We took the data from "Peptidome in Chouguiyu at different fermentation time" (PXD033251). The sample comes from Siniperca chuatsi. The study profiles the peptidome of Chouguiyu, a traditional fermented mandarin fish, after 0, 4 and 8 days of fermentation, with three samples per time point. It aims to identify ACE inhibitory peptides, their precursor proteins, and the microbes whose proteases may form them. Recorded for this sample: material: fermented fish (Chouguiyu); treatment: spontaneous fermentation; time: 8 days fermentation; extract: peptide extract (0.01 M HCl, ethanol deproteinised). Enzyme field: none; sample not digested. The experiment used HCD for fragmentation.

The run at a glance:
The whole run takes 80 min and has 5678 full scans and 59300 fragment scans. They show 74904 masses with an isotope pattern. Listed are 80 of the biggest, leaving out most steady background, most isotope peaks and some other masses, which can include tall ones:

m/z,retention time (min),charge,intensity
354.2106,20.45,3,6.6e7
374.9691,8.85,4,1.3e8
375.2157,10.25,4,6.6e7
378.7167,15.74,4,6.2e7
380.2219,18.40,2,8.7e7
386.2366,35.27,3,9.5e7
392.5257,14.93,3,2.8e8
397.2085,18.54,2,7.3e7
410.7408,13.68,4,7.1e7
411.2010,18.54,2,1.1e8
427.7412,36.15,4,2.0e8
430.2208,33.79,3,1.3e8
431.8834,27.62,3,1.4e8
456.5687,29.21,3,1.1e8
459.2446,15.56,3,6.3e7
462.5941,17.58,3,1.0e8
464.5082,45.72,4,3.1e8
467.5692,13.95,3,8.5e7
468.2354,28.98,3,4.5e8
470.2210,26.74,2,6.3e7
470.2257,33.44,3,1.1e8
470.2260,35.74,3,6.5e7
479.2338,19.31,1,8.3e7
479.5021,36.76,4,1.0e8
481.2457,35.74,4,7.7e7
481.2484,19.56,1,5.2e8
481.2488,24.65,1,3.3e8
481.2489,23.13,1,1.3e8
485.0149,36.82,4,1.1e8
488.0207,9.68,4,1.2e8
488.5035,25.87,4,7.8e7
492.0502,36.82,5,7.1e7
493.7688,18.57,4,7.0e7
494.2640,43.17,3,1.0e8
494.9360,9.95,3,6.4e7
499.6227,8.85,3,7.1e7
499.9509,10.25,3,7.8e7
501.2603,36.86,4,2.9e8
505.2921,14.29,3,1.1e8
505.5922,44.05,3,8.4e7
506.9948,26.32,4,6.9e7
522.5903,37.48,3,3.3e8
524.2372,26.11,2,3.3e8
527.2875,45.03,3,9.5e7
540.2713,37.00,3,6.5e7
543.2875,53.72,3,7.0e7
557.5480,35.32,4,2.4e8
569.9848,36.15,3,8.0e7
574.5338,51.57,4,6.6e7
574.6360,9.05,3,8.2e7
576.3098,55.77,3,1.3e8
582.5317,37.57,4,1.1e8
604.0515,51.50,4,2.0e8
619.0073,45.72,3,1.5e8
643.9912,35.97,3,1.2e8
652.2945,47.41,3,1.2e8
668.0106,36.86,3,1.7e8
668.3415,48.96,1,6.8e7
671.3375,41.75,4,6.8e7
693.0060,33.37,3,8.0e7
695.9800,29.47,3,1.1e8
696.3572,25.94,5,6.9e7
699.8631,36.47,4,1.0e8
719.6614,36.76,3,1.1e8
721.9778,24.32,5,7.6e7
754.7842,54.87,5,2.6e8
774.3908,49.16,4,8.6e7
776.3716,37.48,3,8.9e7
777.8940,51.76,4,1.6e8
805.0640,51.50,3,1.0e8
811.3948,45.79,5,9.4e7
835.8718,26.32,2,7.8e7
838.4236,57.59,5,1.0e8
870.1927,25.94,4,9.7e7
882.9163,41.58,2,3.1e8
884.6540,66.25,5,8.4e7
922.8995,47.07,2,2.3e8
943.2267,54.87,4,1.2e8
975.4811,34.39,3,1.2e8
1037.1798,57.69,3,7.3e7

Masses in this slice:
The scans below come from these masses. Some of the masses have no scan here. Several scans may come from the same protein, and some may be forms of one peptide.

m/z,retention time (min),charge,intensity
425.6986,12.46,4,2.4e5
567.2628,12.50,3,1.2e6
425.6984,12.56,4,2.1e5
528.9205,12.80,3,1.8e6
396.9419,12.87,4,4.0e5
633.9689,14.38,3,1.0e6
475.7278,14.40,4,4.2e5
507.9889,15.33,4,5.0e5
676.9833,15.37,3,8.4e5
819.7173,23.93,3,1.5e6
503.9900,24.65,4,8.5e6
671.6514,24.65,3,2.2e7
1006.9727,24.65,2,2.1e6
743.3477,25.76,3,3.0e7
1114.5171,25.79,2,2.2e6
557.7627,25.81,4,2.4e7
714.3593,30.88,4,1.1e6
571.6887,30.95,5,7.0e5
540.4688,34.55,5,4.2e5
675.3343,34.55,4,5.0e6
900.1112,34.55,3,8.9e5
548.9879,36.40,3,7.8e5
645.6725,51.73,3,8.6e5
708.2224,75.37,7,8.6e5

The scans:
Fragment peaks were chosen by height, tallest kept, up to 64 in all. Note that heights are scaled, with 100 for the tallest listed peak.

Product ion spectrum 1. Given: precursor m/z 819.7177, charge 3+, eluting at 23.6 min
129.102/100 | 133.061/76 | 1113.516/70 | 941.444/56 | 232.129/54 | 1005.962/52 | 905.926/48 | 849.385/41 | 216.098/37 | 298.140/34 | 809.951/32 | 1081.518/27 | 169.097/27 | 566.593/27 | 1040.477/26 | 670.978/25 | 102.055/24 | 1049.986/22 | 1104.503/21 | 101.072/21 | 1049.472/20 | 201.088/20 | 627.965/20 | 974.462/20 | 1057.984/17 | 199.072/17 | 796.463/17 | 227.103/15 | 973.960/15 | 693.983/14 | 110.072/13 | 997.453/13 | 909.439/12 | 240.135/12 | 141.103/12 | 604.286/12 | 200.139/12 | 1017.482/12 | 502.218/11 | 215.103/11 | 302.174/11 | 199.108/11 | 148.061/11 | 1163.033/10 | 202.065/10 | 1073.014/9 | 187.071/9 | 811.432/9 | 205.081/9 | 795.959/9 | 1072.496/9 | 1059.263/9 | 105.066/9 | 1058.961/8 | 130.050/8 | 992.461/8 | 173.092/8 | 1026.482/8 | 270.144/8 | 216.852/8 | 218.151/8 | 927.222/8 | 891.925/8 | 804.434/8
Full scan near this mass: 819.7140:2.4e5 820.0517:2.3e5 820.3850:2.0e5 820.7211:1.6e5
Top candidate: KVQHEM(+15.99)EEAQERADIAESQVN
P(correct): 0.90
Matched peaks:
129.102/100 (?) | 133.061/76 (y(1)) | 1113.516/70 (b(19)²⁺) | 941.444/56 (b(16)²⁺) | 232.129/54 (y(2)) | 1005.962/52 (b(17)²⁺) | 905.926/48 (b(15)²⁺) | 849.385/41 (b(14)²⁺) | 216.098/37 (?) | 298.140/34 (?) | 809.951/32 (?) | 1081.518/27 (?) | 169.097/27 (?) | 566.593/27 (?) | 1040.477/26 (b(18)-H2O²⁺) | 670.978/25 (?) | 102.055/24 (immonium E) | 1049.986/22 (?) | 1104.503/21 (b(19)-H2O²⁺) | 101.072/21 (immonium Q) | 1049.472/20 (b(18)²⁺) | 201.088/20 (?) | 627.965/20 (?) | 974.462/20 (?) | 1057.984/17 (?) | 199.072/17 (?) | 796.463/17 (?) | 227.103/15 (?) | 973.960/15 (?) | 693.983/14 (?) | 110.072/13 (immonium H) | 997.453/13 (b(17)-NH3²⁺) | 909.439/12 (?) | 240.135/12 (?) | 141.103/12 (?) | 604.286/12 (?) | 200.139/12 (?) | 1017.482/12 (?) | 502.218/11 (?) | 215.103/11 (y(2)-NH3) | 302.174/11 (?) | 199.108/11 (?) | 148.061/11 (?) | 1163.033/10 (b(20)²⁺) | 202.065/10 (?) | 1073.014/9 (?) | 187.071/9 (?) | 811.432/9 (?) | 205.081/9 (?) | 795.959/9 (?) | 1072.496/9 (?) | 1059.263/9 (?) | 105.066/9 (?) | 1058.961/8 (?) | 130.050/8 (?) | 992.461/8 (?) | 173.092/8 (?) | 1026.482/8 (?) | 270.144/8 (?) | 216.852/8 (?) | 218.151/8 (?) | 927.222/8 (?) | 891.925/8 (?) | 804.434/8 (?)

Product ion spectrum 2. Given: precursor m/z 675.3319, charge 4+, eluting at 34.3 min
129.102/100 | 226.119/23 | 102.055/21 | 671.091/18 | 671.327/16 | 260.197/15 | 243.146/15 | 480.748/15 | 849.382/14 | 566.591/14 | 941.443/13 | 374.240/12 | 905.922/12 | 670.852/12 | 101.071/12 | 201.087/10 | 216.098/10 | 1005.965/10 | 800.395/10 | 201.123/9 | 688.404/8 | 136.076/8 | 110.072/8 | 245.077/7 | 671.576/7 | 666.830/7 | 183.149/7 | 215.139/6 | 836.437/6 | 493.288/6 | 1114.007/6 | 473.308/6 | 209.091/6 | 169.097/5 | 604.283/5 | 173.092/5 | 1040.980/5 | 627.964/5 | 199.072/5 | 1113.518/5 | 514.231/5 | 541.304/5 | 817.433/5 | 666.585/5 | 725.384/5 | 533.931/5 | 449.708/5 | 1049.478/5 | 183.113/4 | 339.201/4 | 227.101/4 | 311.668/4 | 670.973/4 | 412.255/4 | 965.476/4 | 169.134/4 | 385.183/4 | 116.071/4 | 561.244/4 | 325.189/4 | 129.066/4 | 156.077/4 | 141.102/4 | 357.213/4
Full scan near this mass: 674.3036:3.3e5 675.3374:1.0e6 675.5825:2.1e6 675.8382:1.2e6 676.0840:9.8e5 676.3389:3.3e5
Compared with scan 1, the neutral mass is about 241.17 Da heavier. Recurring here: scan 1's b(14)²⁺, b(15)²⁺, b(16)²⁺, b(17)²⁺, b(18)²⁺ and b(19)²⁺. Shifted by that mass: that scan's y(2) to 473.308 (y(4) here).
Top candidate: KVQHEM(+15.99)EEAQERADIAESQVNKL
P(correct): 0.99
Matched peaks:
129.102/100 (?) | 226.119/23 (?) | 102.055/21 (immonium E) | 671.091/18 (?) | 671.327/16 (?) | 260.197/15 (y(2)) | 243.146/15 (?) | 480.748/15 (?) | 849.382/14 (b(14)²⁺) | 566.591/14 (b(14)³⁺) | 941.443/13 (b(16)²⁺) | 374.240/12 (y(3)) | 905.922/12 (b(15)²⁺) | 670.852/12 (?) | 101.071/12 (immonium Q) | 201.087/10 (?) | 216.098/10 (?) | 1005.965/10 (b(17)²⁺) | 800.395/10 (?) | 201.123/9 (?) | 688.404/8 (y(6)) | 136.076/8 (?) | 110.072/8 (immonium H) | 245.077/7 (?) | 671.576/7 (?) | 666.830/7 (?) | 183.149/7 (?) | 215.139/6 (?) | 836.437/6 (y(15)²⁺) | 493.288/6 (b(4)) | 1114.007/6 (?) | 473.308/6 (y(4)) | 209.091/6 (?) | 169.097/5 (?) | 604.283/5 (b(15)³⁺) | 173.092/5 (?) | 1040.980/5 (?) | 627.964/5 (b(16)³⁺) | 199.072/5 (?) | 1113.518/5 (b(19)²⁺) | 514.231/5 (b(8)²⁺) | 541.304/5 (?) | 817.433/5 (?) | 666.585/5 (?) | 725.384/5 (?) | 533.931/5 (?) | 449.708/5 (b(7)²⁺) | 1049.478/5 (b(18)²⁺) | 183.113/4 (?) | 339.201/4 (b(3)-NH3) | 227.101/4 (?) | 311.668/4 (b(5)²⁺) | 670.973/4 (b(17)³⁺) | 412.255/4 (?) | 965.476/4 (y(17)²⁺) | 169.134/4 (?) | 385.183/4 (b(6)²⁺) | 116.071/4 (?) | 561.244/4 (?) | 325.189/4 (?) | 129.066/4 (?) | 156.077/4 (?) | 141.102/4 (?) | 357.213/4 (y(3)-NH3)

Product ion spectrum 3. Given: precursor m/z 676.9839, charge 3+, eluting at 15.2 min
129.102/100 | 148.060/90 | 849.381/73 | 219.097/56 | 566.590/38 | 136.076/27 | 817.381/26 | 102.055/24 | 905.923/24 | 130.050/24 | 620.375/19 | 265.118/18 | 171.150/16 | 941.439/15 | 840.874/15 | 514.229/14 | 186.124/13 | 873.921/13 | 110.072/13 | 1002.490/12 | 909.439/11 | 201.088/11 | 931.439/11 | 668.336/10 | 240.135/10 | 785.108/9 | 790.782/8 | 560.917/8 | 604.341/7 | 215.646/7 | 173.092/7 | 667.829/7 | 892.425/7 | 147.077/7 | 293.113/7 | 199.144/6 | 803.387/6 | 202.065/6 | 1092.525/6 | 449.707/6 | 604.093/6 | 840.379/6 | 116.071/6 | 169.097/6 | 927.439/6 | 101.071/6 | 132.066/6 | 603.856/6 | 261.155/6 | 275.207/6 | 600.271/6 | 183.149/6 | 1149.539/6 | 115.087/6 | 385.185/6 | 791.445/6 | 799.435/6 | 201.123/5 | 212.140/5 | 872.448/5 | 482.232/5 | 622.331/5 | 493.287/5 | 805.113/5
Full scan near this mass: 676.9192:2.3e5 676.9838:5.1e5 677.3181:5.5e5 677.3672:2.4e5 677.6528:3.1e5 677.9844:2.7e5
Relative to scan 1, the neutral mass is about 428.20 Da lighter. Shared peaks include scan 1's b(14)²⁺, b(15)²⁺ and b(16)²⁺.
Top candidate: KVQHEM(+15.99)EEAQERADIAE
P(correct): 0.99
Matched peaks:
129.102/100 (?) | 148.060/90 (y(1)) | 849.381/73 (b(14)²⁺) | 219.097/56 (y(2)) | 566.590/38 (?) | 136.076/27 (?) | 817.381/26 (?) | 102.055/24 (immonium E) | 905.923/24 (b(15)²⁺) | 130.050/24 (y(1)-H2O) | 620.375/19 (?) | 265.118/18 (?) | 171.150/16 (?) | 941.439/15 (b(16)²⁺) | 840.874/15 (b(14)-NH3²⁺) | 514.229/14 (b(8)²⁺) | 186.124/13 (?) | 873.921/13 (?) | 110.072/13 (immonium H) | 1002.490/12 (y(9)) | 909.439/11 (?) | 201.088/11 (y(2)-H2O) | 931.439/11 (y(8)) | 668.336/10 (?) | 240.135/10 (?) | 785.108/9 (?) | 790.782/8 (?) | 560.917/8 (?) | 604.341/7 (?) | 215.646/7 (?) | 173.092/7 (?) | 667.829/7 (?) | 892.425/7 (?) | 147.077/7 (?) | 293.113/7 (?) | 199.144/6 (?) | 803.387/6 (y(7)) | 202.065/6 (?) | 1092.525/6 (?) | 449.707/6 (b(7)²⁺) | 604.093/6 (?) | 840.379/6 (b(14)-H2O²⁺) | 116.071/6 (?) | 169.097/6 (?) | 927.439/6 (?) | 101.071/6 (immonium Q) | 132.066/6 (?) | 603.856/6 (?) | 261.155/6 (?) | 275.207/6 (?) | 600.271/6 (?) | 183.149/6 (?) | 1149.539/6 (?) | 115.087/6 (?) | 385.185/6 (b(6)²⁺) | 791.445/6 (?) | 799.435/6 (?) | 201.123/5 (?) | 212.140/5 (?) | 872.448/5 (?) | 482.232/5 (?) | 622.331/5 (b(5)) | 493.287/5 (b(4)) | 805.113/5 (?)

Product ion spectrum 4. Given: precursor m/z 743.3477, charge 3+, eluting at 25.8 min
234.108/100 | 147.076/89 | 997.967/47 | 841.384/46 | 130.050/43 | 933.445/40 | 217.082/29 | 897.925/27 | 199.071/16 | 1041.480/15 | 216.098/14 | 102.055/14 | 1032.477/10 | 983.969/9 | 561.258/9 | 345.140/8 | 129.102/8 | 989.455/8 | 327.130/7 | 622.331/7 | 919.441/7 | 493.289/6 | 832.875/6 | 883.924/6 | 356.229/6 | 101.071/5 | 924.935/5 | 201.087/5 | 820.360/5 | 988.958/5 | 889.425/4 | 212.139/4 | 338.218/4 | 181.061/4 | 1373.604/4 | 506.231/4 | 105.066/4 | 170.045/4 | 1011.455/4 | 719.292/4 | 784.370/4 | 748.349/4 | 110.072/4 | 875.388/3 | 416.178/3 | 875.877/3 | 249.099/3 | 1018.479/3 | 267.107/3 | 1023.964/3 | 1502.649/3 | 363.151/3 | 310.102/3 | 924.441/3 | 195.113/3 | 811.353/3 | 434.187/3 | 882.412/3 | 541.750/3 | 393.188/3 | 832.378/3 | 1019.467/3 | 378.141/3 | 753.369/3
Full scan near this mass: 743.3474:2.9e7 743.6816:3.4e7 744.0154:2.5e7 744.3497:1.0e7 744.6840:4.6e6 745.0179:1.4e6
Top candidate: KVQHEMEEAQERADIAESQ
P(correct): 0.99
Matched peaks:
234.108/100 (y(2)) | 147.076/89 (y(1)) | 997.967/47 (b(17)²⁺) | 841.384/46 (b(14)²⁺) | 130.050/43 (y(1)-NH3) | 933.445/40 (b(16)²⁺) | 217.082/29 (y(2)-NH3) | 897.925/27 (b(15)²⁺) | 199.071/16 (?) | 1041.480/15 (b(18)²⁺) | 216.098/14 (y(2)-H2O) | 102.055/14 (immonium E) | 1032.477/10 (b(18)-H2O²⁺) | 983.969/9 (?) | 561.258/9 (?) | 345.140/8 (y(3)-H2O) | 129.102/8 (?) | 989.455/8 (b(17)-NH3²⁺) | 327.130/7 (?) | 622.331/7 (b(5)) | 919.441/7 (?) | 493.289/6 (b(4)) | 832.875/6 (b(14)-NH3²⁺) | 883.924/6 (?) | 356.229/6 (b(3)) | 101.071/5 (immonium Q) | 924.935/5 (b(16)-NH3²⁺) | 201.087/5 (internal EA) | 820.360/5 (?) | 988.958/5 (b(17)-H2O²⁺) | 889.425/4 (?) | 212.139/4 (?) | 338.218/4 (b(3)-H2O) | 181.061/4 (?) | 1373.604/4 (?) | 506.231/4 (b(8)²⁺) | 105.066/4 (?) | 170.045/4 (?) | 1011.455/4 (b(8)) | 719.292/4 (?) | 784.370/4 (?) | 748.349/4 (b(12)²⁺) | 110.072/4 (immonium H) | 875.388/3 (?) | 416.178/3 (y(4)-H2O) | 875.877/3 (?) | 249.099/3 (internal HE-H2O) | 1018.479/3 (y(9)) | 267.107/3 (internal HE) | 1023.964/3 (?) | 1502.649/3 (?) | 363.151/3 (y(3)) | 310.102/3 (?) | 924.441/3 (b(16)-H2O²⁺) | 195.113/3 (?) | 811.353/3 (?) | 434.187/3 (y(4)) | 882.412/3 (b(7)) | 541.750/3 (b(9)²⁺) | 393.188/3 (?) | 832.378/3 (b(14)-H2O²⁺) | 1019.467/3 (?) | 378.141/3 (?) | 753.369/3 (b(6))

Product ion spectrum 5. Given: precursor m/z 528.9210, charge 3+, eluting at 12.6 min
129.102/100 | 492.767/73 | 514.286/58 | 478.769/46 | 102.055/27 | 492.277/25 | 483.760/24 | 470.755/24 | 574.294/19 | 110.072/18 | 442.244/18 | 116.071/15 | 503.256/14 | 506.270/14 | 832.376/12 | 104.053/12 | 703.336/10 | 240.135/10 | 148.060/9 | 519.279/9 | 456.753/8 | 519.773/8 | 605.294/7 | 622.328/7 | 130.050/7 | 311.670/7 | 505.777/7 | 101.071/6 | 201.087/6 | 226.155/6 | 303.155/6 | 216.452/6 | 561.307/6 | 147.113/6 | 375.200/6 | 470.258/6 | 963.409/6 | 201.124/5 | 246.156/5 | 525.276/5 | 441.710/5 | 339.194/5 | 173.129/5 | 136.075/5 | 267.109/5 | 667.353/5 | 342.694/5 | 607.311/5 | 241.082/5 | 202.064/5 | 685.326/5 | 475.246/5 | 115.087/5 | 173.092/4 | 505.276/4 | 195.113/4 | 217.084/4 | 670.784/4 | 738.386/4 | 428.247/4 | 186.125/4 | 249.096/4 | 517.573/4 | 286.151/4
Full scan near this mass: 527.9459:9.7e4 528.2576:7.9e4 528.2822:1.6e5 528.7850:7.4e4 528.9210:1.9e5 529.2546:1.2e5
Top candidate: KVQHEMEEAQERA
P(correct): 0.99
Matched peaks:
129.102/100 (?) | 492.767/73 (?) | 514.286/58 (?) | 478.769/46 (?) | 102.055/27 (immonium E) | 492.277/25 (?) | 483.760/24 (?) | 470.755/24 (?) | 574.294/19 (y(5)) | 110.072/18 (immonium H) | 442.244/18 (?) | 116.071/15 (?) | 503.256/14 (y(4)) | 506.270/14 (?) | 832.376/12 (y(7)) | 104.053/12 (immonium M) | 703.336/10 (y(6)) | 240.135/10 (?) | 148.060/9 (?) | 519.279/9 (?) | 456.753/8 (?) | 519.773/8 (?) | 605.294/7 (b(5)-NH3) | 622.328/7 (b(5)) | 130.050/7 (?) | 311.670/7 (b(5)²⁺) | 505.777/7 (?) | 101.071/6 (immonium Q) | 201.087/6 (?) | 226.155/6 (?) | 303.155/6 (b(5)-NH3²⁺) | 216.452/6 (?) | 561.307/6 (?) | 147.113/6 (?) | 375.200/6 (y(3)) | 470.258/6 (?) | 963.409/6 (y(8)) | 201.124/5 (?) | 246.156/5 (y(2)) | 525.276/5 (?) | 441.710/5 (b(7)²⁺) | 339.194/5 (?) | 173.129/5 (?) | 136.075/5 (?) | 267.109/5 (?) | 667.353/5 (?) | 342.694/5 (?) | 607.311/5 (?) | 241.082/5 (?) | 202.064/5 (?) | 685.326/5 (y(6)-H2O) | 475.246/5 (?) | 115.087/5 (?) | 173.092/4 (?) | 505.276/4 (?) | 195.113/4 (?) | 217.084/4 (?) | 670.784/4 (y(11)-NH3²⁺) | 738.386/4 (?) | 428.247/4 (?) | 186.125/4 (?) | 249.096/4 (?) | 517.573/4 (?) | 286.151/4 (?)

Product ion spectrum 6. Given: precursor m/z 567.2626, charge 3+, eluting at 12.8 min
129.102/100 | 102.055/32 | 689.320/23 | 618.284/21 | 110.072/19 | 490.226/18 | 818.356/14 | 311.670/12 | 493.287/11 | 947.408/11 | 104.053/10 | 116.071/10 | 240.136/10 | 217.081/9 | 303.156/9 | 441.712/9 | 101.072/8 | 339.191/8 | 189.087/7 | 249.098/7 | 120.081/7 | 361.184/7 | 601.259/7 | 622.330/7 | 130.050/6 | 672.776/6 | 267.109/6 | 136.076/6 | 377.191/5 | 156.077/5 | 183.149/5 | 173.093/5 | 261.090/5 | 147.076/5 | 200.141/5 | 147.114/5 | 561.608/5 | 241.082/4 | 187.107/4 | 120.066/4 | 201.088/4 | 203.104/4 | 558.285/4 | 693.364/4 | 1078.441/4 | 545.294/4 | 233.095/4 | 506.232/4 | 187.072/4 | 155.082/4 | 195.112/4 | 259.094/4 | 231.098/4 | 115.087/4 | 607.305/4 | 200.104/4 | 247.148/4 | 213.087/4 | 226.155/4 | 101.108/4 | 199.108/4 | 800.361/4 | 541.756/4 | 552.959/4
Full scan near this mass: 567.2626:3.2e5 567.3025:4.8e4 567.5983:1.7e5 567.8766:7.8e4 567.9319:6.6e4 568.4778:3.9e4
Against scan 5, this peptide measures about 115.02 Da heavier. The peaks in common include scan 5's b(5), b(5)²⁺ and b(7)²⁺. Shifted by that mass: scan 5's y(2) to 361.184 (y(3) here), y(3) to 490.226 (y(4) here), y(4) to 618.284 (y(5) here), y(5) to 689.320 (y(6) here), y(6) to 818.356 (y(7) here).
Top candidate: KVQHEMEEAQERAD
P(correct): 0.99
Matched peaks:
129.102/100 (?) | 102.055/32 (immonium E) | 689.320/23 (y(6)) | 618.284/21 (y(5)) | 110.072/19 (immonium H) | 490.226/18 (y(4)) | 818.356/14 (y(7)) | 311.670/12 (b(5)²⁺) | 493.287/11 (b(4)) | 947.408/11 (y(8)) | 104.053/10 (immonium M) | 116.071/10 (?) | 240.136/10 (?) | 217.081/9 (?) | 303.156/9 (b(5)-NH3²⁺) | 441.712/9 (b(7)²⁺) | 101.072/8 (immonium Q) | 339.191/8 (?) | 189.087/7 (?) | 249.098/7 (?) | 120.081/7 (?) | 361.184/7 (y(3)) | 601.259/7 (y(5)-NH3) | 622.330/7 (b(5)) | 130.050/6 (?) | 672.776/6 (y(11)²⁺) | 267.109/6 (?) | 136.076/6 (?) | 377.191/5 (b(6)²⁺) | 156.077/5 (?) | 183.149/5 (?) | 173.093/5 (?) | 261.090/5 (?) | 147.076/5 (?) | 200.141/5 (?) | 147.114/5 (?) | 561.608/5 (?) | 241.082/4 (?) | 187.107/4 (?) | 120.066/4 (?) | 201.088/4 (?) | 203.104/4 (?) | 558.285/4 (?) | 693.364/4 (?) | 1078.441/4 (y(9)) | 545.294/4 (?) | 233.095/4 (?) | 506.232/4 (b(8)²⁺) | 187.072/4 (y(2)-H2O) | 155.082/4 (?) | 195.112/4 (?) | 259.094/4 (?) | 231.098/4 (?) | 115.087/4 (?) | 607.305/4 (?) | 200.104/4 (?) | 247.148/4 (b(4)²⁺) | 213.087/4 (?) | 226.155/4 (?) | 101.108/4 (a(1)) | 199.108/4 (?) | 800.361/4 (y(7)-H2O) | 541.756/4 (b(9)²⁺) | 552.959/4 (?)

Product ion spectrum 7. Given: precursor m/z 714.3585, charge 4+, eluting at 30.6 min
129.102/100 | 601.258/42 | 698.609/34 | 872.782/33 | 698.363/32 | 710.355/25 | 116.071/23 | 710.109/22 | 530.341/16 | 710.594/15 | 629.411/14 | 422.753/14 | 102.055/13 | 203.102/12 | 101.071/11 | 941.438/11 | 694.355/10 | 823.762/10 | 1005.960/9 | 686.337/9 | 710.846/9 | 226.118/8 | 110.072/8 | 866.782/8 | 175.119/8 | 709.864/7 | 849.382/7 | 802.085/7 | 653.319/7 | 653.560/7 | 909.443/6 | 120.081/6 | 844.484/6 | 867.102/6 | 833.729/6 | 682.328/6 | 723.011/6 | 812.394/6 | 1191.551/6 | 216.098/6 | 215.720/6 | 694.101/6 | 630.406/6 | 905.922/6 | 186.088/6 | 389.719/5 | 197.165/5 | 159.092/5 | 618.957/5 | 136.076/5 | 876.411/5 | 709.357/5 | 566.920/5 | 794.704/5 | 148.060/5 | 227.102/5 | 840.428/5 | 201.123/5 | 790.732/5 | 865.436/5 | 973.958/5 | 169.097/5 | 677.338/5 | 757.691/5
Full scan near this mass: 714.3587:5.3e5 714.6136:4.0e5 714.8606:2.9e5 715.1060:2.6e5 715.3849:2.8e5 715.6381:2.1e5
Against scan 2, the neutral mass is about 156.11 Da heavier. Shared peaks include scan 2's b(14)²⁺, b(15)²⁺, b(16)²⁺ and b(17)²⁺. Shifted by that mass: that scan's y(3) to 530.341 (y(4) here), y(4) to 629.411 (y(5) here).
Top candidate: KVQHEM(+15.99)EEAQERADIAESQVNKLR
P(correct): 0.90
Matched peaks:
129.102/100 (?) | 601.258/42 (?) | 698.609/34 (p-CH4SO⁴⁺+i) | 872.782/33 (?) | 698.363/32 (p-CH4SO⁴⁺) | 710.355/25 (p-NH3⁴⁺+i) | 116.071/23 (?) | 710.109/22 (p-NH3⁴⁺) | 530.341/16 (y(4)) | 710.594/15 (?) | 629.411/14 (y(5)) | 422.753/14 (y(7)²⁺) | 102.055/13 (immonium E) | 203.102/12 (?) | 101.071/11 (immonium Q) | 941.438/11 (b(16)²⁺) | 694.355/10 (?) | 823.762/10 (?) | 1005.960/9 (b(17)²⁺) | 686.337/9 (?) | 710.846/9 (?) | 226.118/8 (?) | 110.072/8 (immonium H) | 866.782/8 (?) | 175.119/8 (y(1)) | 709.864/7 (p-H2O⁴⁺) | 849.382/7 (b(14)²⁺) | 802.085/7 (?) | 653.319/7 (?) | 653.560/7 (?) | 909.443/6 (y(23)³⁺) | 120.081/6 (?) | 844.484/6 (y(7)) | 867.102/6 (?) | 833.729/6 (y(21)³⁺) | 682.328/6 (y(23)⁴⁺) | 723.011/6 (?) | 812.394/6 (?) | 1191.551/6 (?) | 216.098/6 (?) | 215.720/6 (?) | 694.101/6 (?) | 630.406/6 (?) | 905.922/6 (b(15)²⁺) | 186.088/6 (?) | 389.719/5 (?) | 197.165/5 (?) | 159.092/5 (?) | 618.957/5 (?) | 136.076/5 (?) | 876.411/5 (y(22)³⁺) | 709.357/5 (?) | 566.920/5 (?) | 794.704/5 (?) | 148.060/5 (?) | 227.102/5 (?) | 840.428/5 (?) | 201.123/5 (?) | 790.732/5 (?) | 865.436/5 (?) | 973.958/5 (?) | 169.097/5 (?) | 677.338/5 (?) | 757.691/5 (?)

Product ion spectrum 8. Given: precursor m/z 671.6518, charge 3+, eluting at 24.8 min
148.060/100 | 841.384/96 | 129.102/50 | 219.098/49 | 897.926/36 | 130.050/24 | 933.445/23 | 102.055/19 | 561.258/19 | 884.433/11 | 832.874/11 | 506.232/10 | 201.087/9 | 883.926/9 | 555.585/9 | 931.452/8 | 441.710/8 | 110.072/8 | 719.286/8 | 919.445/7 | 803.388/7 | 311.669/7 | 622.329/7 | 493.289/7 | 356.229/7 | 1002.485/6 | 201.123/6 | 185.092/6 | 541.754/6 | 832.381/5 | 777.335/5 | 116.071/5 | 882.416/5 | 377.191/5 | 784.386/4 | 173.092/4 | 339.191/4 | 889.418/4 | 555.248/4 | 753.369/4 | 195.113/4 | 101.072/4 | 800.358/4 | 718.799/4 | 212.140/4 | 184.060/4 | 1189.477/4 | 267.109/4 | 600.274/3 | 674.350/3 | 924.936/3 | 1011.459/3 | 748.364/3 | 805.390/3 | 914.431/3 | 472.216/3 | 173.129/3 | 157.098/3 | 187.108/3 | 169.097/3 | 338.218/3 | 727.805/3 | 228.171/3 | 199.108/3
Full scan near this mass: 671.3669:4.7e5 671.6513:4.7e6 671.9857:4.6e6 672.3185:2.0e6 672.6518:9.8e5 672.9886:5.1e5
Compared with scan 3, this peptide measures about 16.00 Da lighter. Recurring here: that scan's b(4), b(5), y(1), y(2), y(7), y(8) and y(9). Moved by the same mass, divided by the ion's charge: that scan's b(6)²⁺ to 377.191, b(7)²⁺ to 441.710, b(8)²⁺ to 506.232, b(14)²⁺ to 841.384, b(15)²⁺ to 897.926.
Top candidate: KVQHEMEEAQERADIAE
P(correct): 0.99
Matched peaks:
148.060/100 (y(1)) | 841.384/96 (b(14)²⁺) | 129.102/50 (?) | 219.098/49 (y(2)) | 897.926/36 (b(15)²⁺) | 130.050/24 (y(1)-H2O) | 933.445/23 (b(16)²⁺) | 102.055/19 (immonium E) | 561.258/19 (?) | 884.433/11 (?) | 832.874/11 (b(14)-NH3²⁺) | 506.232/10 (b(8)²⁺) | 201.087/9 (y(2)-H2O) | 883.926/9 (?) | 555.585/9 (?) | 931.452/8 (y(8)) | 441.710/8 (b(7)²⁺) | 110.072/8 (immonium H) | 719.286/8 (?) | 919.445/7 (?) | 803.388/7 (y(7)) | 311.669/7 (b(5)²⁺) | 622.329/7 (b(5)) | 493.289/7 (b(4)) | 356.229/7 (b(3)) | 1002.485/6 (y(9)) | 201.123/6 (?) | 185.092/6 (?) | 541.754/6 (b(9)²⁺) | 832.381/5 (b(14)-H2O²⁺) | 777.335/5 (?) | 116.071/5 (?) | 882.416/5 (b(7)) | 377.191/5 (b(6)²⁺) | 784.386/4 (?) | 173.092/4 (?) | 339.191/4 (?) | 889.418/4 (b(15)-NH3²⁺) | 555.248/4 (?) | 753.369/4 (b(6)) | 195.113/4 (?) | 101.072/4 (immonium Q) | 800.358/4 (?) | 718.799/4 (?) | 212.140/4 (?) | 184.060/4 (?) | 1189.477/4 (?) | 267.109/4 (internal HE) | 600.274/3 (?) | 674.350/3 (y(6)) | 924.936/3 (b(16)-NH3²⁺) | 1011.459/3 (b(8)) | 748.364/3 (?) | 805.390/3 (?) | 914.431/3 (y(8)-NH3) | 472.216/3 (internal ERAD) | 173.129/3 (?) | 157.098/3 (?) | 187.108/3 (?) | 169.097/3 (?) | 338.218/3 (b(3)-H2O) | 727.805/3 (?) | 228.171/3 (b(2)) | 199.108/3 (?)

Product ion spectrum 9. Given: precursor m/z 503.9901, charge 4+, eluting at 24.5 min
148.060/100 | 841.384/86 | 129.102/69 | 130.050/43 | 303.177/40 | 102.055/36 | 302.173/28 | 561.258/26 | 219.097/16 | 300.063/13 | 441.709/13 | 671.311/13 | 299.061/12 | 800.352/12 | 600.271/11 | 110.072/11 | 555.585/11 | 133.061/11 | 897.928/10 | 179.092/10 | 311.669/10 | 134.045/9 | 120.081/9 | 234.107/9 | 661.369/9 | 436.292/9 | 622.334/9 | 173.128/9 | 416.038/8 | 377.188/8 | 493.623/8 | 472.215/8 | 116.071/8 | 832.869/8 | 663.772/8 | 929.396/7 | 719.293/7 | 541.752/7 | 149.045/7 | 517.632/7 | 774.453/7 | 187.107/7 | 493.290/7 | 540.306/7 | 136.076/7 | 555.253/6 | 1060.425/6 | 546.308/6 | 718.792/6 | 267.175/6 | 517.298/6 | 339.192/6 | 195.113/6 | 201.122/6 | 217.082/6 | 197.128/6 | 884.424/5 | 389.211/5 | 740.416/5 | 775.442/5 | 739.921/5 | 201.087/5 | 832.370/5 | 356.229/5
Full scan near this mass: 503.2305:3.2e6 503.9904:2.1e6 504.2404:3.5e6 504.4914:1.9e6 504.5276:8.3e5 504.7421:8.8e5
The same neutral mass as scan 8, at another charge and at about the same time. Recurring here: that scan's b(5)²⁺, b(6)²⁺, b(7)²⁺, b(9)²⁺, b(14)²⁺, b(15)²⁺, y(1) and y(2).
Top candidate: KVQHEMEEAQERADIAE
P(correct): 0.99
Matched peaks:
148.060/100 (y(1)) | 841.384/86 (b(14)²⁺) | 129.102/69 (?) | 130.050/43 (y(1)-H2O) | 303.177/40 (?) | 102.055/36 (immonium E) | 302.173/28 (?) | 561.258/26 (b(14)³⁺) | 219.097/16 (y(2)) | 300.063/13 (?) | 441.709/13 (b(7)²⁺) | 671.311/13 (?) | 299.061/12 (?) | 800.352/12 (?) | 600.271/11 (?) | 110.072/11 (immonium H) | 555.585/11 (?) | 133.061/11 (?) | 897.928/10 (b(15)²⁺) | 179.092/10 (?) | 311.669/10 (b(5)²⁺) | 134.045/9 (?) | 120.081/9 (?) | 234.107/9 (?) | 661.369/9 (?) | 436.292/9 (?) | 622.334/9 (b(5)) | 173.128/9 (?) | 416.038/8 (?) | 377.188/8 (b(6)²⁺) | 493.623/8 (?) | 472.215/8 (internal ERAD) | 116.071/8 (?) | 832.869/8 (b(14)-NH3²⁺) | 663.772/8 (?) | 929.396/7 (?) | 719.293/7 (?) | 541.752/7 (b(9)²⁺) | 149.045/7 (?) | 517.632/7 (?) | 774.453/7 (?) | 187.107/7 (?) | 493.290/7 (b(4)) | 540.306/7 (?) | 136.076/7 (?) | 555.253/6 (?) | 1060.425/6 (?) | 546.308/6 (?) | 718.792/6 (?) | 267.175/6 (?) | 517.298/6 (?) | 339.192/6 (?) | 195.113/6 (?) | 201.122/6 (?) | 217.082/6 (?) | 197.128/6 (?) | 884.424/5 (?) | 389.211/5 (?) | 740.416/5 (?) | 775.442/5 (?) | 739.921/5 (?) | 201.087/5 (y(2)-H2O) | 832.370/5 (b(14)-H2O²⁺) | 356.229/5 (b(3))

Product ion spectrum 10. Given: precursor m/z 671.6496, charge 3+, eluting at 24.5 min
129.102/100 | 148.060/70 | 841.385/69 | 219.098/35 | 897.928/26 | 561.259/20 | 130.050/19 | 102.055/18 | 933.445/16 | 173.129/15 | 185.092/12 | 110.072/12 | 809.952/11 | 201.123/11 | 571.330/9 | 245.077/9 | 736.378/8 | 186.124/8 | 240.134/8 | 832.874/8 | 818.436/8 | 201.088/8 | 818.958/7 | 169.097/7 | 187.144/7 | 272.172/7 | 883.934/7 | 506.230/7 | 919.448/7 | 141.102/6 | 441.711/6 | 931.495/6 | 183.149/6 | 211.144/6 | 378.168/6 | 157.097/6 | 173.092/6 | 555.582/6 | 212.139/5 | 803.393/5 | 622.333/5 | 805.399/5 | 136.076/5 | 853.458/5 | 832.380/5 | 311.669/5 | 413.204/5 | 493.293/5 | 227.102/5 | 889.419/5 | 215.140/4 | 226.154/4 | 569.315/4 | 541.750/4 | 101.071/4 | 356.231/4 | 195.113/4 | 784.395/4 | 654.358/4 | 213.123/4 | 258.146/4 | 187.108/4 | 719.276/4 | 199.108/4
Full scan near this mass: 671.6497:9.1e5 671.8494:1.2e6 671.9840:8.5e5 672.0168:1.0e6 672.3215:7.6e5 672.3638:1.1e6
Same neutral mass as scan 9, at another charge and at about the same time. Shared peaks include that scan's b(5), b(5)²⁺, b(7)²⁺, b(9)²⁺, b(14)²⁺, b(15)²⁺, y(1) and y(2).
Top candidate: KVQHEMEEAQERADIAE
P(correct): 0.99
Matched peaks:
129.102/100 (?) | 148.060/70 (y(1)) | 841.385/69 (b(14)²⁺) | 219.098/35 (y(2)) | 897.928/26 (b(15)²⁺) | 561.259/20 (?) | 130.050/19 (y(1)-H2O) | 102.055/18 (immonium E) | 933.445/16 (b(16)²⁺) | 173.129/15 (?) | 185.092/12 (?) | 110.072/12 (immonium H) | 809.952/11 (?) | 201.123/11 (?) | 571.330/9 (?) | 245.077/9 (?) | 736.378/8 (?) | 186.124/8 (?) | 240.134/8 (?) | 832.874/8 (b(14)-NH3²⁺) | 818.436/8 (?) | 201.088/8 (y(2)-H2O) | 818.958/7 (?) | 169.097/7 (?) | 187.144/7 (?) | 272.172/7 (?) | 883.934/7 (?) | 506.230/7 (b(8)²⁺) | 919.448/7 (?) | 141.102/6 (?) | 441.711/6 (b(7)²⁺) | 931.495/6 (?) | 183.149/6 (?) | 211.144/6 (b(2)-NH3) | 378.168/6 (?) | 157.097/6 (?) | 173.092/6 (?) | 555.582/6 (?) | 212.139/5 (?) | 803.393/5 (y(7)) | 622.333/5 (b(5)) | 805.399/5 (?) | 136.076/5 (?) | 853.458/5 (?) | 832.380/5 (b(14)-H2O²⁺) | 311.669/5 (b(5)²⁺) | 413.204/5 (?) | 493.293/5 (b(4)) | 227.102/5 (?) | 889.419/5 (b(15)-NH3²⁺) | 215.140/4 (?) | 226.154/4 (?) | 569.315/4 (?) | 541.750/4 (b(9)²⁺) | 101.071/4 (immonium Q) | 356.231/4 (b(3)) | 195.113/4 (?) | 784.395/4 (?) | 654.358/4 (?) | 213.123/4 (?) | 258.146/4 (?) | 187.108/4 (?) | 719.276/4 (?) | 199.108/4 (?)

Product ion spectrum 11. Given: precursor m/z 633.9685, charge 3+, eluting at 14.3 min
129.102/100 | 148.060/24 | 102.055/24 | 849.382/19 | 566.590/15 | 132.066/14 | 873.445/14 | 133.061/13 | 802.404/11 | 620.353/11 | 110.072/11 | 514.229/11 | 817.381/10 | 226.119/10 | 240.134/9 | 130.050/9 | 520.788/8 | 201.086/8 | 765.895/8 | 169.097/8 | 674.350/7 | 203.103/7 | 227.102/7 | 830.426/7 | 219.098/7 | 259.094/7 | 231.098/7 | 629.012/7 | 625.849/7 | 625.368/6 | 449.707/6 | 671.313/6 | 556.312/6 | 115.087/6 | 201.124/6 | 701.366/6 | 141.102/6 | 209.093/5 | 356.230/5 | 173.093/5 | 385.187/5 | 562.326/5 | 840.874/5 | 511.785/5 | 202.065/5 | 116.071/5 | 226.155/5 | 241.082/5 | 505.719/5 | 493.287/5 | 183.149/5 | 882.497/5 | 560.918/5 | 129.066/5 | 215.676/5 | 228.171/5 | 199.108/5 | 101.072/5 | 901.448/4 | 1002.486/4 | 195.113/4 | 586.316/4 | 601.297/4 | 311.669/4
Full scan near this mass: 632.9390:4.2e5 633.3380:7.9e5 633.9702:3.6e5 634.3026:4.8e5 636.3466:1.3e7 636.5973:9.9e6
Relative to scan 3, the neutral mass is about 129.05 Da lighter. Shared peaks include that scan's b(4), b(6)²⁺, b(7)²⁺, b(8)²⁺ and b(14)²⁺. Shifted by that mass: that scan's y(7) to 674.350 (y(6) here), y(8) to 802.404 (y(7) here), y(9) to 873.445 (y(8) here).
Top candidate: KVQHEM(+15.99)EEAQERADIA
P(correct): 0.99
Matched peaks:
129.102/100 (?) | 148.060/24 (?) | 102.055/24 (immonium E) | 849.382/19 (b(14)²⁺) | 566.590/15 (?) | 132.066/14 (?) | 873.445/14 (y(8)) | 133.061/13 (?) | 802.404/11 (y(7)) | 620.353/11 (?) | 110.072/11 (immonium H) | 514.229/11 (b(8)²⁺) | 817.381/10 (?) | 226.119/10 (?) | 240.134/9 (?) | 130.050/9 (?) | 520.788/8 (?) | 201.086/8 (?) | 765.895/8 (?) | 169.097/8 (?) | 674.350/7 (y(6)) | 203.103/7 (?) | 227.102/7 (?) | 830.426/7 (?) | 219.098/7 (?) | 259.094/7 (?) | 231.098/7 (?) | 629.012/7 (?) | 625.849/7 (?) | 625.368/6 (?) | 449.707/6 (b(7)²⁺) | 671.313/6 (?) | 556.312/6 (?) | 115.087/6 (?) | 201.124/6 (?) | 701.366/6 (?) | 141.102/6 (?) | 209.093/5 (?) | 356.230/5 (b(3)) | 173.093/5 (?) | 385.187/5 (b(6)²⁺) | 562.326/5 (?) | 840.874/5 (b(14)-NH3²⁺) | 511.785/5 (?) | 202.065/5 (?) | 116.071/5 (?) | 226.155/5 (?) | 241.082/5 (?) | 505.719/5 (b(8)-NH3²⁺) | 493.287/5 (b(4)) | 183.149/5 (?) | 882.497/5 (?) | 560.918/5 (?) | 129.066/5 (?) | 215.676/5 (?) | 228.171/5 (b(2)) | 199.108/5 (?) | 101.072/5 (immonium Q) | 901.448/4 (?) | 1002.486/4 (y(9)) | 195.113/4 (?) | 586.316/4 (?) | 601.297/4 (?) | 311.669/4 (b(5)²⁺)

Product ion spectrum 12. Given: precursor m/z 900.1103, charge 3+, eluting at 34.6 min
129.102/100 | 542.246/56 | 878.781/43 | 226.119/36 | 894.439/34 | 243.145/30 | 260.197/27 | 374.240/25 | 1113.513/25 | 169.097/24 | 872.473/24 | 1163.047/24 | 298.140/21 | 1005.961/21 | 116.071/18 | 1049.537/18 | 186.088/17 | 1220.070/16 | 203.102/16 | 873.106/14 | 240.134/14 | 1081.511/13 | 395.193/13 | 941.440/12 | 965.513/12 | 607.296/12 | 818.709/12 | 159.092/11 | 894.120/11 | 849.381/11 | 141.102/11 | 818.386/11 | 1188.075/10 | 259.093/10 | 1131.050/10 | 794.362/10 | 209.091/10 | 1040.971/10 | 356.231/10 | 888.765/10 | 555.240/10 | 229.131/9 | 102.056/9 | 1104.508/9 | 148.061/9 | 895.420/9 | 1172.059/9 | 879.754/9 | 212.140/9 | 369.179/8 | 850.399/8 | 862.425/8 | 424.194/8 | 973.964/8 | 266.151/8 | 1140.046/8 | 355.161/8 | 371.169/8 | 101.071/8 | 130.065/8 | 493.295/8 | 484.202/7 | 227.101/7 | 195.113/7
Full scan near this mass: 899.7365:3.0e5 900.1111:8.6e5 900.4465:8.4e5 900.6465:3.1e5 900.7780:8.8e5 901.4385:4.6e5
The same neutral mass as scan 2, in a different charge state and at about the same time. Recurring here: scan 2's b(4), b(14)²⁺, b(16)²⁺, b(17)²⁺, b(19)²⁺, y(2) and y(3).
Top candidate: KVQHEM(+15.99)EEAQERADIAESQVNKL
P(correct): 0.90
Matched peaks:
129.102/100 (?) | 542.246/56 (?) | 878.781/43 (p-CH4SO³⁺) | 226.119/36 (?) | 894.439/34 (p-NH3³⁺) | 243.145/30 (?) | 260.197/27 (y(2)) | 374.240/25 (y(3)) | 1113.513/25 (b(19)²⁺) | 169.097/24 (?) | 872.473/24 (?) | 1163.047/24 (b(20)²⁺) | 298.140/21 (?) | 1005.961/21 (b(17)²⁺) | 116.071/18 (?) | 1049.537/18 (?) | 186.088/17 (?) | 1220.070/16 (b(21)²⁺) | 203.102/16 (?) | 873.106/14 (?) | 240.134/14 (?) | 1081.511/13 (?) | 395.193/13 (?) | 941.440/12 (b(16)²⁺) | 965.513/12 (?) | 607.296/12 (?) | 818.709/12 (?) | 159.092/11 (?) | 894.120/11 (p-H2O³⁺) | 849.381/11 (b(14)²⁺) | 141.102/11 (?) | 818.386/11 (?) | 1188.075/10 (?) | 259.093/10 (?) | 1131.050/10 (?) | 794.362/10 (?) | 209.091/10 (?) | 1040.971/10 (b(18)-NH3²⁺) | 356.231/10 (b(3)) | 888.765/10 (?) | 555.240/10 (?) | 229.131/9 (?) | 102.056/9 (immonium E) | 1104.508/9 (b(19)-H2O²⁺) | 148.061/9 (?) | 895.420/9 (?) | 1172.059/9 (y(20)²⁺) | 879.754/9 (?) | 212.140/9 (?) | 369.179/8 (?) | 850.399/8 (?) | 862.425/8 (?) | 424.194/8 (?) | 973.964/8 (?) | 266.151/8 (?) | 1140.046/8 (y(20)-CH4SO²⁺) | 355.161/8 (?) | 371.169/8 (?) | 101.071/8 (immonium Q) | 130.065/8 (?) | 493.295/8 (b(4)) | 484.202/7 (?) | 227.101/7 (?) | 195.113/7 (?)

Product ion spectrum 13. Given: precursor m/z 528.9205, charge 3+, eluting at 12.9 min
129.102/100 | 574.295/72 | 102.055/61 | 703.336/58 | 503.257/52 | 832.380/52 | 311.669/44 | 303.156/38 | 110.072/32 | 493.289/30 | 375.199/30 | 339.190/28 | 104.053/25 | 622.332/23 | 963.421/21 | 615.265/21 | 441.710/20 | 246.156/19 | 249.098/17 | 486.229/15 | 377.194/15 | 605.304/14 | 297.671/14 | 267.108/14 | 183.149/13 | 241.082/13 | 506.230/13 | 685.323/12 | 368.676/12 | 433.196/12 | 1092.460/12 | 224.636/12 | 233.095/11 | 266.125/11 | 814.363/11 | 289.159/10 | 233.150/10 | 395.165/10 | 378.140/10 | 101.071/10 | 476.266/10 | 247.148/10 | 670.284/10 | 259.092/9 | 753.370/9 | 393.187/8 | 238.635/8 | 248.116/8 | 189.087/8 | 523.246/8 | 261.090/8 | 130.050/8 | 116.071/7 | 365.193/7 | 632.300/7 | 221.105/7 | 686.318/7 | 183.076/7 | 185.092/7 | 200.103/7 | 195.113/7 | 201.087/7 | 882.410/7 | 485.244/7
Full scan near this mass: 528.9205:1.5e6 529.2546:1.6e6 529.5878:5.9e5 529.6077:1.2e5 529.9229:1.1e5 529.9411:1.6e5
Same precursor as scan 5 and at about the same time. The peaks in common include scan 5's b(7)²⁺, y(2), y(3), y(4), y(5), y(6), y(7) and y(8).
Top candidate: KVQHEMEEAQERA
P(correct): 0.99
Matched peaks:
129.102/100 (?) | 574.295/72 (y(5)) | 102.055/61 (immonium E) | 703.336/58 (y(6)) | 503.257/52 (y(4)) | 832.380/52 (y(7)) | 311.669/44 (b(5)²⁺) | 303.156/38 (b(5)-NH3²⁺) | 110.072/32 (immonium H) | 493.289/30 (b(4)) | 375.199/30 (y(3)) | 339.190/28 (?) | 104.053/25 (immonium M) | 622.332/23 (b(5)) | 963.421/21 (y(8)) | 615.265/21 (y(10)²⁺) | 441.710/20 (b(7)²⁺) | 246.156/19 (y(2)) | 249.098/17 (internal HE-H2O) | 486.229/15 (y(4)-NH3) | 377.194/15 (b(6)²⁺) | 605.304/14 (b(5)-NH3) | 297.671/14 (?) | 267.108/14 (internal HE) | 183.149/13 (?) | 241.082/13 (internal EE-H2O) | 506.230/13 (b(8)²⁺) | 685.323/12 (y(6)-H2O) | 368.676/12 (b(6)-NH3²⁺) | 433.196/12 (b(7)-NH3²⁺) | 1092.460/12 (y(9)) | 224.636/12 (?) | 233.095/11 (internal EM-CO) | 266.125/11 (internal QH) | 814.363/11 (y(7)-H2O) | 289.159/10 (?) | 233.150/10 (?) | 395.165/10 (internal QHE) | 378.140/10 (?) | 101.071/10 (immonium Q) | 476.266/10 (b(4)-NH3) | 247.148/10 (b(4)²⁺) | 670.284/10 (y(11)-H2O²⁺) | 259.092/9 (internal EE) | 753.370/9 (b(6)) | 393.187/8 (?) | 238.635/8 (b(4)-NH3²⁺) | 248.116/8 (?) | 189.087/8 (?) | 523.246/8 (p-NH3³⁺) | 261.090/8 (internal EM) | 130.050/8 (?) | 116.071/7 (?) | 365.193/7 (internal VQH) | 632.300/7 (?) | 221.105/7 (?) | 686.318/7 (?) | 183.076/7 (internal EA-H2O) | 185.092/7 (?) | 200.103/7 (internal AQ) | 195.113/7 (?) | 201.087/7 (internal EA) | 882.410/7 (b(7)) | 485.244/7 (y(4)-H2O)

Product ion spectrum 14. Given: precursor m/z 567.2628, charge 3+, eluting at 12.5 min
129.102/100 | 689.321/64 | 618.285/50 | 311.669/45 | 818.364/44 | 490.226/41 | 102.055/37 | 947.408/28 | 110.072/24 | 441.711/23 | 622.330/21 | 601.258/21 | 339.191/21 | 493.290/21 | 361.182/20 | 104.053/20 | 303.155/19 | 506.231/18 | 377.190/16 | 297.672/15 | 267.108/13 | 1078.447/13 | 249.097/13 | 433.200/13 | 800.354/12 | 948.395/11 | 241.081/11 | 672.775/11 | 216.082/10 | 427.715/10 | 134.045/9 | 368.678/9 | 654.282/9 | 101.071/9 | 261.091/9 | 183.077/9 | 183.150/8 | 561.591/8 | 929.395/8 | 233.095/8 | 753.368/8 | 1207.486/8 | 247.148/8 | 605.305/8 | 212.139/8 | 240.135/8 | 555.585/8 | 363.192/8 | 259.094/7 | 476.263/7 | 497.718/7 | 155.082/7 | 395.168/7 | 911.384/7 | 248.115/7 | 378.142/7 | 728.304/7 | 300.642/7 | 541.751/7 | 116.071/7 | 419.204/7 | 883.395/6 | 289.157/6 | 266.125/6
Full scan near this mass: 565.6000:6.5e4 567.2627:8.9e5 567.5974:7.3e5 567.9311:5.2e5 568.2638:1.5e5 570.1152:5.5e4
The same precursor as scan 6 and at about the same time. The peaks in common include that scan's y(3), y(4), y(5), y(6), y(7), y(8), y(9) and y(11)²⁺.
Top candidate: KVQHEMEEAQERAD
P(correct): 0.99
Matched peaks:
129.102/100 (?) | 689.321/64 (y(6)) | 618.285/50 (y(5)) | 311.669/45 (b(5)²⁺) | 818.364/44 (y(7)) | 490.226/41 (y(4)) | 102.055/37 (immonium E) | 947.408/28 (y(8)) | 110.072/24 (immonium H) | 441.711/23 (b(7)²⁺) | 622.330/21 (b(5)) | 601.258/21 (y(5)-NH3) | 339.191/21 (?) | 493.290/21 (b(4)) | 361.182/20 (y(3)) | 104.053/20 (immonium M) | 303.155/19 (b(5)-NH3²⁺) | 506.231/18 (b(8)²⁺) | 377.190/16 (b(6)²⁺) | 297.672/15 (?) | 267.108/13 (internal HE) | 1078.447/13 (y(9)) | 249.097/13 (internal HE-H2O) | 433.200/13 (b(7)-NH3²⁺) | 800.354/12 (y(7)-H2O) | 948.395/11 (?) | 241.081/11 (internal EE-H2O) | 672.775/11 (y(11)²⁺) | 216.082/10 (?) | 427.715/10 (?) | 134.045/9 (y(1)) | 368.678/9 (b(6)-NH3²⁺) | 654.282/9 (?) | 101.071/9 (immonium Q) | 261.091/9 (internal EM) | 183.077/9 (?) | 183.150/8 (?) | 561.591/8 (p-NH3³⁺) | 929.395/8 (y(8)-H2O) | 233.095/8 (internal EM-CO) | 753.368/8 (b(6)) | 1207.486/8 (y(10)) | 247.148/8 (b(4)²⁺) | 605.305/8 (b(5)-NH3) | 212.139/8 (?) | 240.135/8 (?) | 555.585/8 (?) | 363.192/8 (?) | 259.094/7 (internal EE) | 476.263/7 (b(4)-NH3) | 497.718/7 (b(8)-NH3²⁺) | 155.082/7 (?) | 395.168/7 (internal QHE) | 911.384/7 (?) | 248.115/7 (?) | 378.142/7 (?) | 728.304/7 (?) | 300.642/7 (y(5)-H2O²⁺) | 541.751/7 (b(9)²⁺) | 116.071/7 (?) | 419.204/7 (?) | 883.395/6 (?) | 289.157/6 (?) | 266.125/6 (internal QH)

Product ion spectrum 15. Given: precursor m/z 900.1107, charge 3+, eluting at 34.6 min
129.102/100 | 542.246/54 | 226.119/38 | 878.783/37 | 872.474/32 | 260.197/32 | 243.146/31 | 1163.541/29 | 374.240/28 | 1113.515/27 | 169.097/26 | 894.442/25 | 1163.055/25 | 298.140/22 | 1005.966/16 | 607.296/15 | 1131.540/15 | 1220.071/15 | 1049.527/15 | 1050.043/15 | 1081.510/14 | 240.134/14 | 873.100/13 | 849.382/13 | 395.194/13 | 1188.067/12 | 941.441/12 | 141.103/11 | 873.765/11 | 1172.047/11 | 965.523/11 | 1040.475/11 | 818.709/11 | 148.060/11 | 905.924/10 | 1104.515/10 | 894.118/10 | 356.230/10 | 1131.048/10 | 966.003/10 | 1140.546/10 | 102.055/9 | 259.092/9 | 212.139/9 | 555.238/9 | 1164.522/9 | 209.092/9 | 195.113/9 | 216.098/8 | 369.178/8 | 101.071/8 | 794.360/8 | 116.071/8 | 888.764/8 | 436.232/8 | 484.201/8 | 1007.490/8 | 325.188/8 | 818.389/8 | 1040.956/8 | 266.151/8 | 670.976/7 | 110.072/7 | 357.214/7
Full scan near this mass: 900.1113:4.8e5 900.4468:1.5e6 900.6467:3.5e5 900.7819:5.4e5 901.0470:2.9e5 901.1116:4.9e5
Same precursor as scan 12 and at about the same time. Shared peaks include scan 12's b(16)²⁺, b(17)²⁺, b(19)²⁺, b(20)²⁺, b(21)²⁺, y(2), y(3) and y(20)²⁺.
Top candidate: KVQHEM(+15.99)EEAQERADIAESQVNKL
P(correct): 0.90
Matched peaks:
129.102/100 (?) | 542.246/54 (?) | 226.119/38 (?) | 878.783/37 (p-CH4SO³⁺) | 872.474/32 (?) | 260.197/32 (y(2)) | 243.146/31 (?) | 1163.541/29 (y(20)-NH3²⁺) | 374.240/28 (y(3)) | 1113.515/27 (b(19)²⁺) | 169.097/26 (?) | 894.442/25 (p-NH3³⁺) | 1163.055/25 (b(20)²⁺) | 298.140/22 (?) | 1005.966/16 (b(17)²⁺) | 607.296/15 (?) | 1131.540/15 (?) | 1220.071/15 (b(21)²⁺) | 1049.527/15 (?) | 1050.043/15 (?) | 1081.510/14 (?) | 240.134/14 (?) | 873.100/13 (?) | 849.382/13 (b(14)²⁺) | 395.194/13 (?) | 1188.067/12 (?) | 941.441/12 (b(16)²⁺) | 141.103/11 (?) | 873.765/11 (?) | 1172.047/11 (y(20)²⁺) | 965.523/11 (?) | 1040.475/11 (b(18)-H2O²⁺) | 818.709/11 (?) | 148.060/11 (?) | 905.924/10 (b(15)²⁺) | 1104.515/10 (b(19)-H2O²⁺) | 894.118/10 (?) | 356.230/10 (b(3)) | 1131.048/10 (?) | 966.003/10 (?) | 1140.546/10 (?) | 102.055/9 (immonium E) | 259.092/9 (?) | 212.139/9 (?) | 555.238/9 (?) | 1164.522/9 (?) | 209.092/9 (?) | 195.113/9 (?) | 216.098/8 (?) | 369.178/8 (?) | 101.071/8 (immonium Q) | 794.360/8 (?) | 116.071/8 (?) | 888.764/8 (?) | 436.232/8 (y(8)-NH3²⁺) | 484.201/8 (?) | 1007.490/8 (?) | 325.188/8 (?) | 818.389/8 (?) | 1040.956/8 (b(18)-NH3²⁺) | 266.151/8 (?) | 670.976/7 (?) | 110.072/7 (immonium H) | 357.214/7 (y(3)-NH3)

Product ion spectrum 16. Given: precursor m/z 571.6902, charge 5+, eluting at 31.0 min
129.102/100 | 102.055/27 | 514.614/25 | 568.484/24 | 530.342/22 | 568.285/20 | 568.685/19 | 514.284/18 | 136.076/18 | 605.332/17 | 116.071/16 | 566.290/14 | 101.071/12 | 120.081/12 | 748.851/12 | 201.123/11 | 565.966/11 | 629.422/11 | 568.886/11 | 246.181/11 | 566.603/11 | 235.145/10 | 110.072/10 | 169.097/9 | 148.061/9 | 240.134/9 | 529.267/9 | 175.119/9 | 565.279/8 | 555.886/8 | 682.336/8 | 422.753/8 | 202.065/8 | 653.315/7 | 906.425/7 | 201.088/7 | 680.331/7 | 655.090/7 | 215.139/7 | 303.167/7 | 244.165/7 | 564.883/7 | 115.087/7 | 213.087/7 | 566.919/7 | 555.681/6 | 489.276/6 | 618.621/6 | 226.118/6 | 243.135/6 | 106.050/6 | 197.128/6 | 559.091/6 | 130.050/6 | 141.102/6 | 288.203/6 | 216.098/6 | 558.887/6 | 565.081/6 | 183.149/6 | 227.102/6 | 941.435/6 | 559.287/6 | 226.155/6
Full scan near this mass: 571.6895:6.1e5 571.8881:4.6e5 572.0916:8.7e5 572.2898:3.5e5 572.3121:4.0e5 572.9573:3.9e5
The same neutral mass as scan 7, at another charge and at about the same time. The peaks in common include that scan's b(16)²⁺, y(1), y(4) and y(7)²⁺.
Top candidate: KVQHEM(+15.99)EEAQERADIAESQVNKLR
P(correct): 0.90
Matched peaks:
129.102/100 (?) | 102.055/27 (immonium E) | 514.614/25 (?) | 568.484/24 (p-NH3⁵⁺+i) | 530.342/22 (y(4)) | 568.285/20 (p-NH3⁵⁺) | 568.685/19 (p-NH3⁵⁺+2i) | 514.284/18 (y(9)-NH3²⁺) | 136.076/18 (?) | 605.332/17 (?) | 116.071/16 (?) | 566.290/14 (?) | 101.071/12 (immonium Q) | 120.081/12 (?) | 748.851/12 (?) | 201.123/11 (?) | 565.966/11 (?) | 629.422/11 (?) | 568.886/11 (p-NH3⁵⁺+3i) | 246.181/11 (?) | 566.603/11 (?) | 235.145/10 (?) | 110.072/10 (immonium H) | 169.097/9 (?) | 148.061/9 (?) | 240.134/9 (?) | 529.267/9 (?) | 175.119/9 (y(1)) | 565.279/8 (?) | 555.886/8 (?) | 682.336/8 (?) | 422.753/8 (y(7)²⁺) | 202.065/8 (?) | 653.315/7 (?) | 906.425/7 (?) | 201.088/7 (?) | 680.331/7 (?) | 655.090/7 (?) | 215.139/7 (?) | 303.167/7 (?) | 244.165/7 (?) | 564.883/7 (?) | 115.087/7 (?) | 213.087/7 (?) | 566.919/7 (?) | 555.681/6 (?) | 489.276/6 (?) | 618.621/6 (?) | 226.118/6 (?) | 243.135/6 (?) | 106.050/6 (?) | 197.128/6 (?) | 559.091/6 (p-CH4SO⁵⁺+i) | 130.050/6 (?) | 141.102/6 (?) | 288.203/6 (y(2)) | 216.098/6 (?) | 558.887/6 (p-CH4SO⁵⁺) | 565.081/6 (?) | 183.149/6 (?) | 227.102/6 (?) | 941.435/6 (b(16)²⁺) | 559.287/6 (p-CH4SO⁵⁺+2i) | 226.155/6 (?)

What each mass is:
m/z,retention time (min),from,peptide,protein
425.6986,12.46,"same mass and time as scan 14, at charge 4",KVQHEMEEAQERAD,Fast skeletal muscle myosin heavy chain isoform 3 (G0YU50)
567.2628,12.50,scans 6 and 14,KVQHEMEEAQERAD,Fast skeletal muscle myosin heavy chain isoform 3 (G0YU50)
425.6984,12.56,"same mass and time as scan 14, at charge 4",KVQHEMEEAQERAD,Fast skeletal muscle myosin heavy chain isoform 3 (G0YU50)
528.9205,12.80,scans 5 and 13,KVQHEMEEAQERA,Fast skeletal muscle myosin heavy chain isoform 3 (G0YU50)
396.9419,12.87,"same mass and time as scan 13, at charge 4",KVQHEMEEAQERA,Fast skeletal muscle myosin heavy chain isoform 3 (G0YU50)
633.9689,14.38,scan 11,KVQHEM(+15.99)EEAQERADIA,Fast skeletal muscle myosin heavy chain isoform 3 (G0YU50)
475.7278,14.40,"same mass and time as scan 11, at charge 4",KVQHEM(+15.99)EEAQERADIA,Fast skeletal muscle myosin heavy chain isoform 3 (G0YU50)
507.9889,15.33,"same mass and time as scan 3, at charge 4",KVQHEM(+15.99)EEAQERADIAE,Fast skeletal muscle myosin heavy chain isoform 3 (G0YU50)
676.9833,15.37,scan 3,KVQHEM(+15.99)EEAQERADIAE,Fast skeletal muscle myosin heavy chain isoform 3 (G0YU50)
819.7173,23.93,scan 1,KVQHEM(+15.99)EEAQERADIAESQVN,Fast skeletal muscle myosin heavy chain isoform 3 (G0YU50)
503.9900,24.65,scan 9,KVQHEMEEAQERADIAE,Fast skeletal muscle myosin heavy chain isoform 3 (G0YU50)
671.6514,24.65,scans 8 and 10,KVQHEMEEAQERADIAE,Fast skeletal muscle myosin heavy chain isoform 3 (G0YU50)
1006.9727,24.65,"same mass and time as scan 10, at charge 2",KVQHEMEEAQERADIAE,Fast skeletal muscle myosin heavy chain isoform 3 (G0YU50)
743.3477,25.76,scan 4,KVQHEMEEAQERADIAESQ,Fast skeletal muscle myosin heavy chain isoform 3 (G0YU50)
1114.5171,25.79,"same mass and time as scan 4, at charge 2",KVQHEMEEAQERADIAESQ,Fast skeletal muscle myosin heavy chain isoform 3 (G0YU50)
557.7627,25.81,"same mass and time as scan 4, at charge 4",KVQHEMEEAQERADIAESQ,Fast skeletal muscle myosin heavy chain isoform 3 (G0YU50)
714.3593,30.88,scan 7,KVQHEM(+15.99)EEAQERADIAESQVNKLR,Fast skeletal muscle myosin heavy chain isoform 3 (G0YU50)
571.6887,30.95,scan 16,KVQHEM(+15.99)EEAQERADIAESQVNKLR,Fast skeletal muscle myosin heavy chain isoform 3 (G0YU50)
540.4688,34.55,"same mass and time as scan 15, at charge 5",KVQHEM(+15.99)EEAQERADIAESQVNKL,Fast skeletal muscle myosin heavy chain isoform 3 (G0YU50)
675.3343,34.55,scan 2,KVQHEM(+15.99)EEAQERADIAESQVNKL,Fast skeletal muscle myosin heavy chain isoform 3 (G0YU50)
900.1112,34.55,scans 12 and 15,KVQHEM(+15.99)EEAQERADIAESQVNKL,Fast skeletal muscle myosin heavy chain isoform 3 (G0YU50)
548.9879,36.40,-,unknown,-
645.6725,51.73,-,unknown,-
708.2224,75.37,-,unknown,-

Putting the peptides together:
- Scans 1, 2, 3, 4, 5, 6, 7, 8, 9, 10, 11, 12, 13, 14, 15 and 16: 8 peptides of Fast skeletal muscle myosin heavy chain isoform 3 (G0YU50, Siniperca chuatsi). These scans cover residues 1901-1924 of its 1937 residues.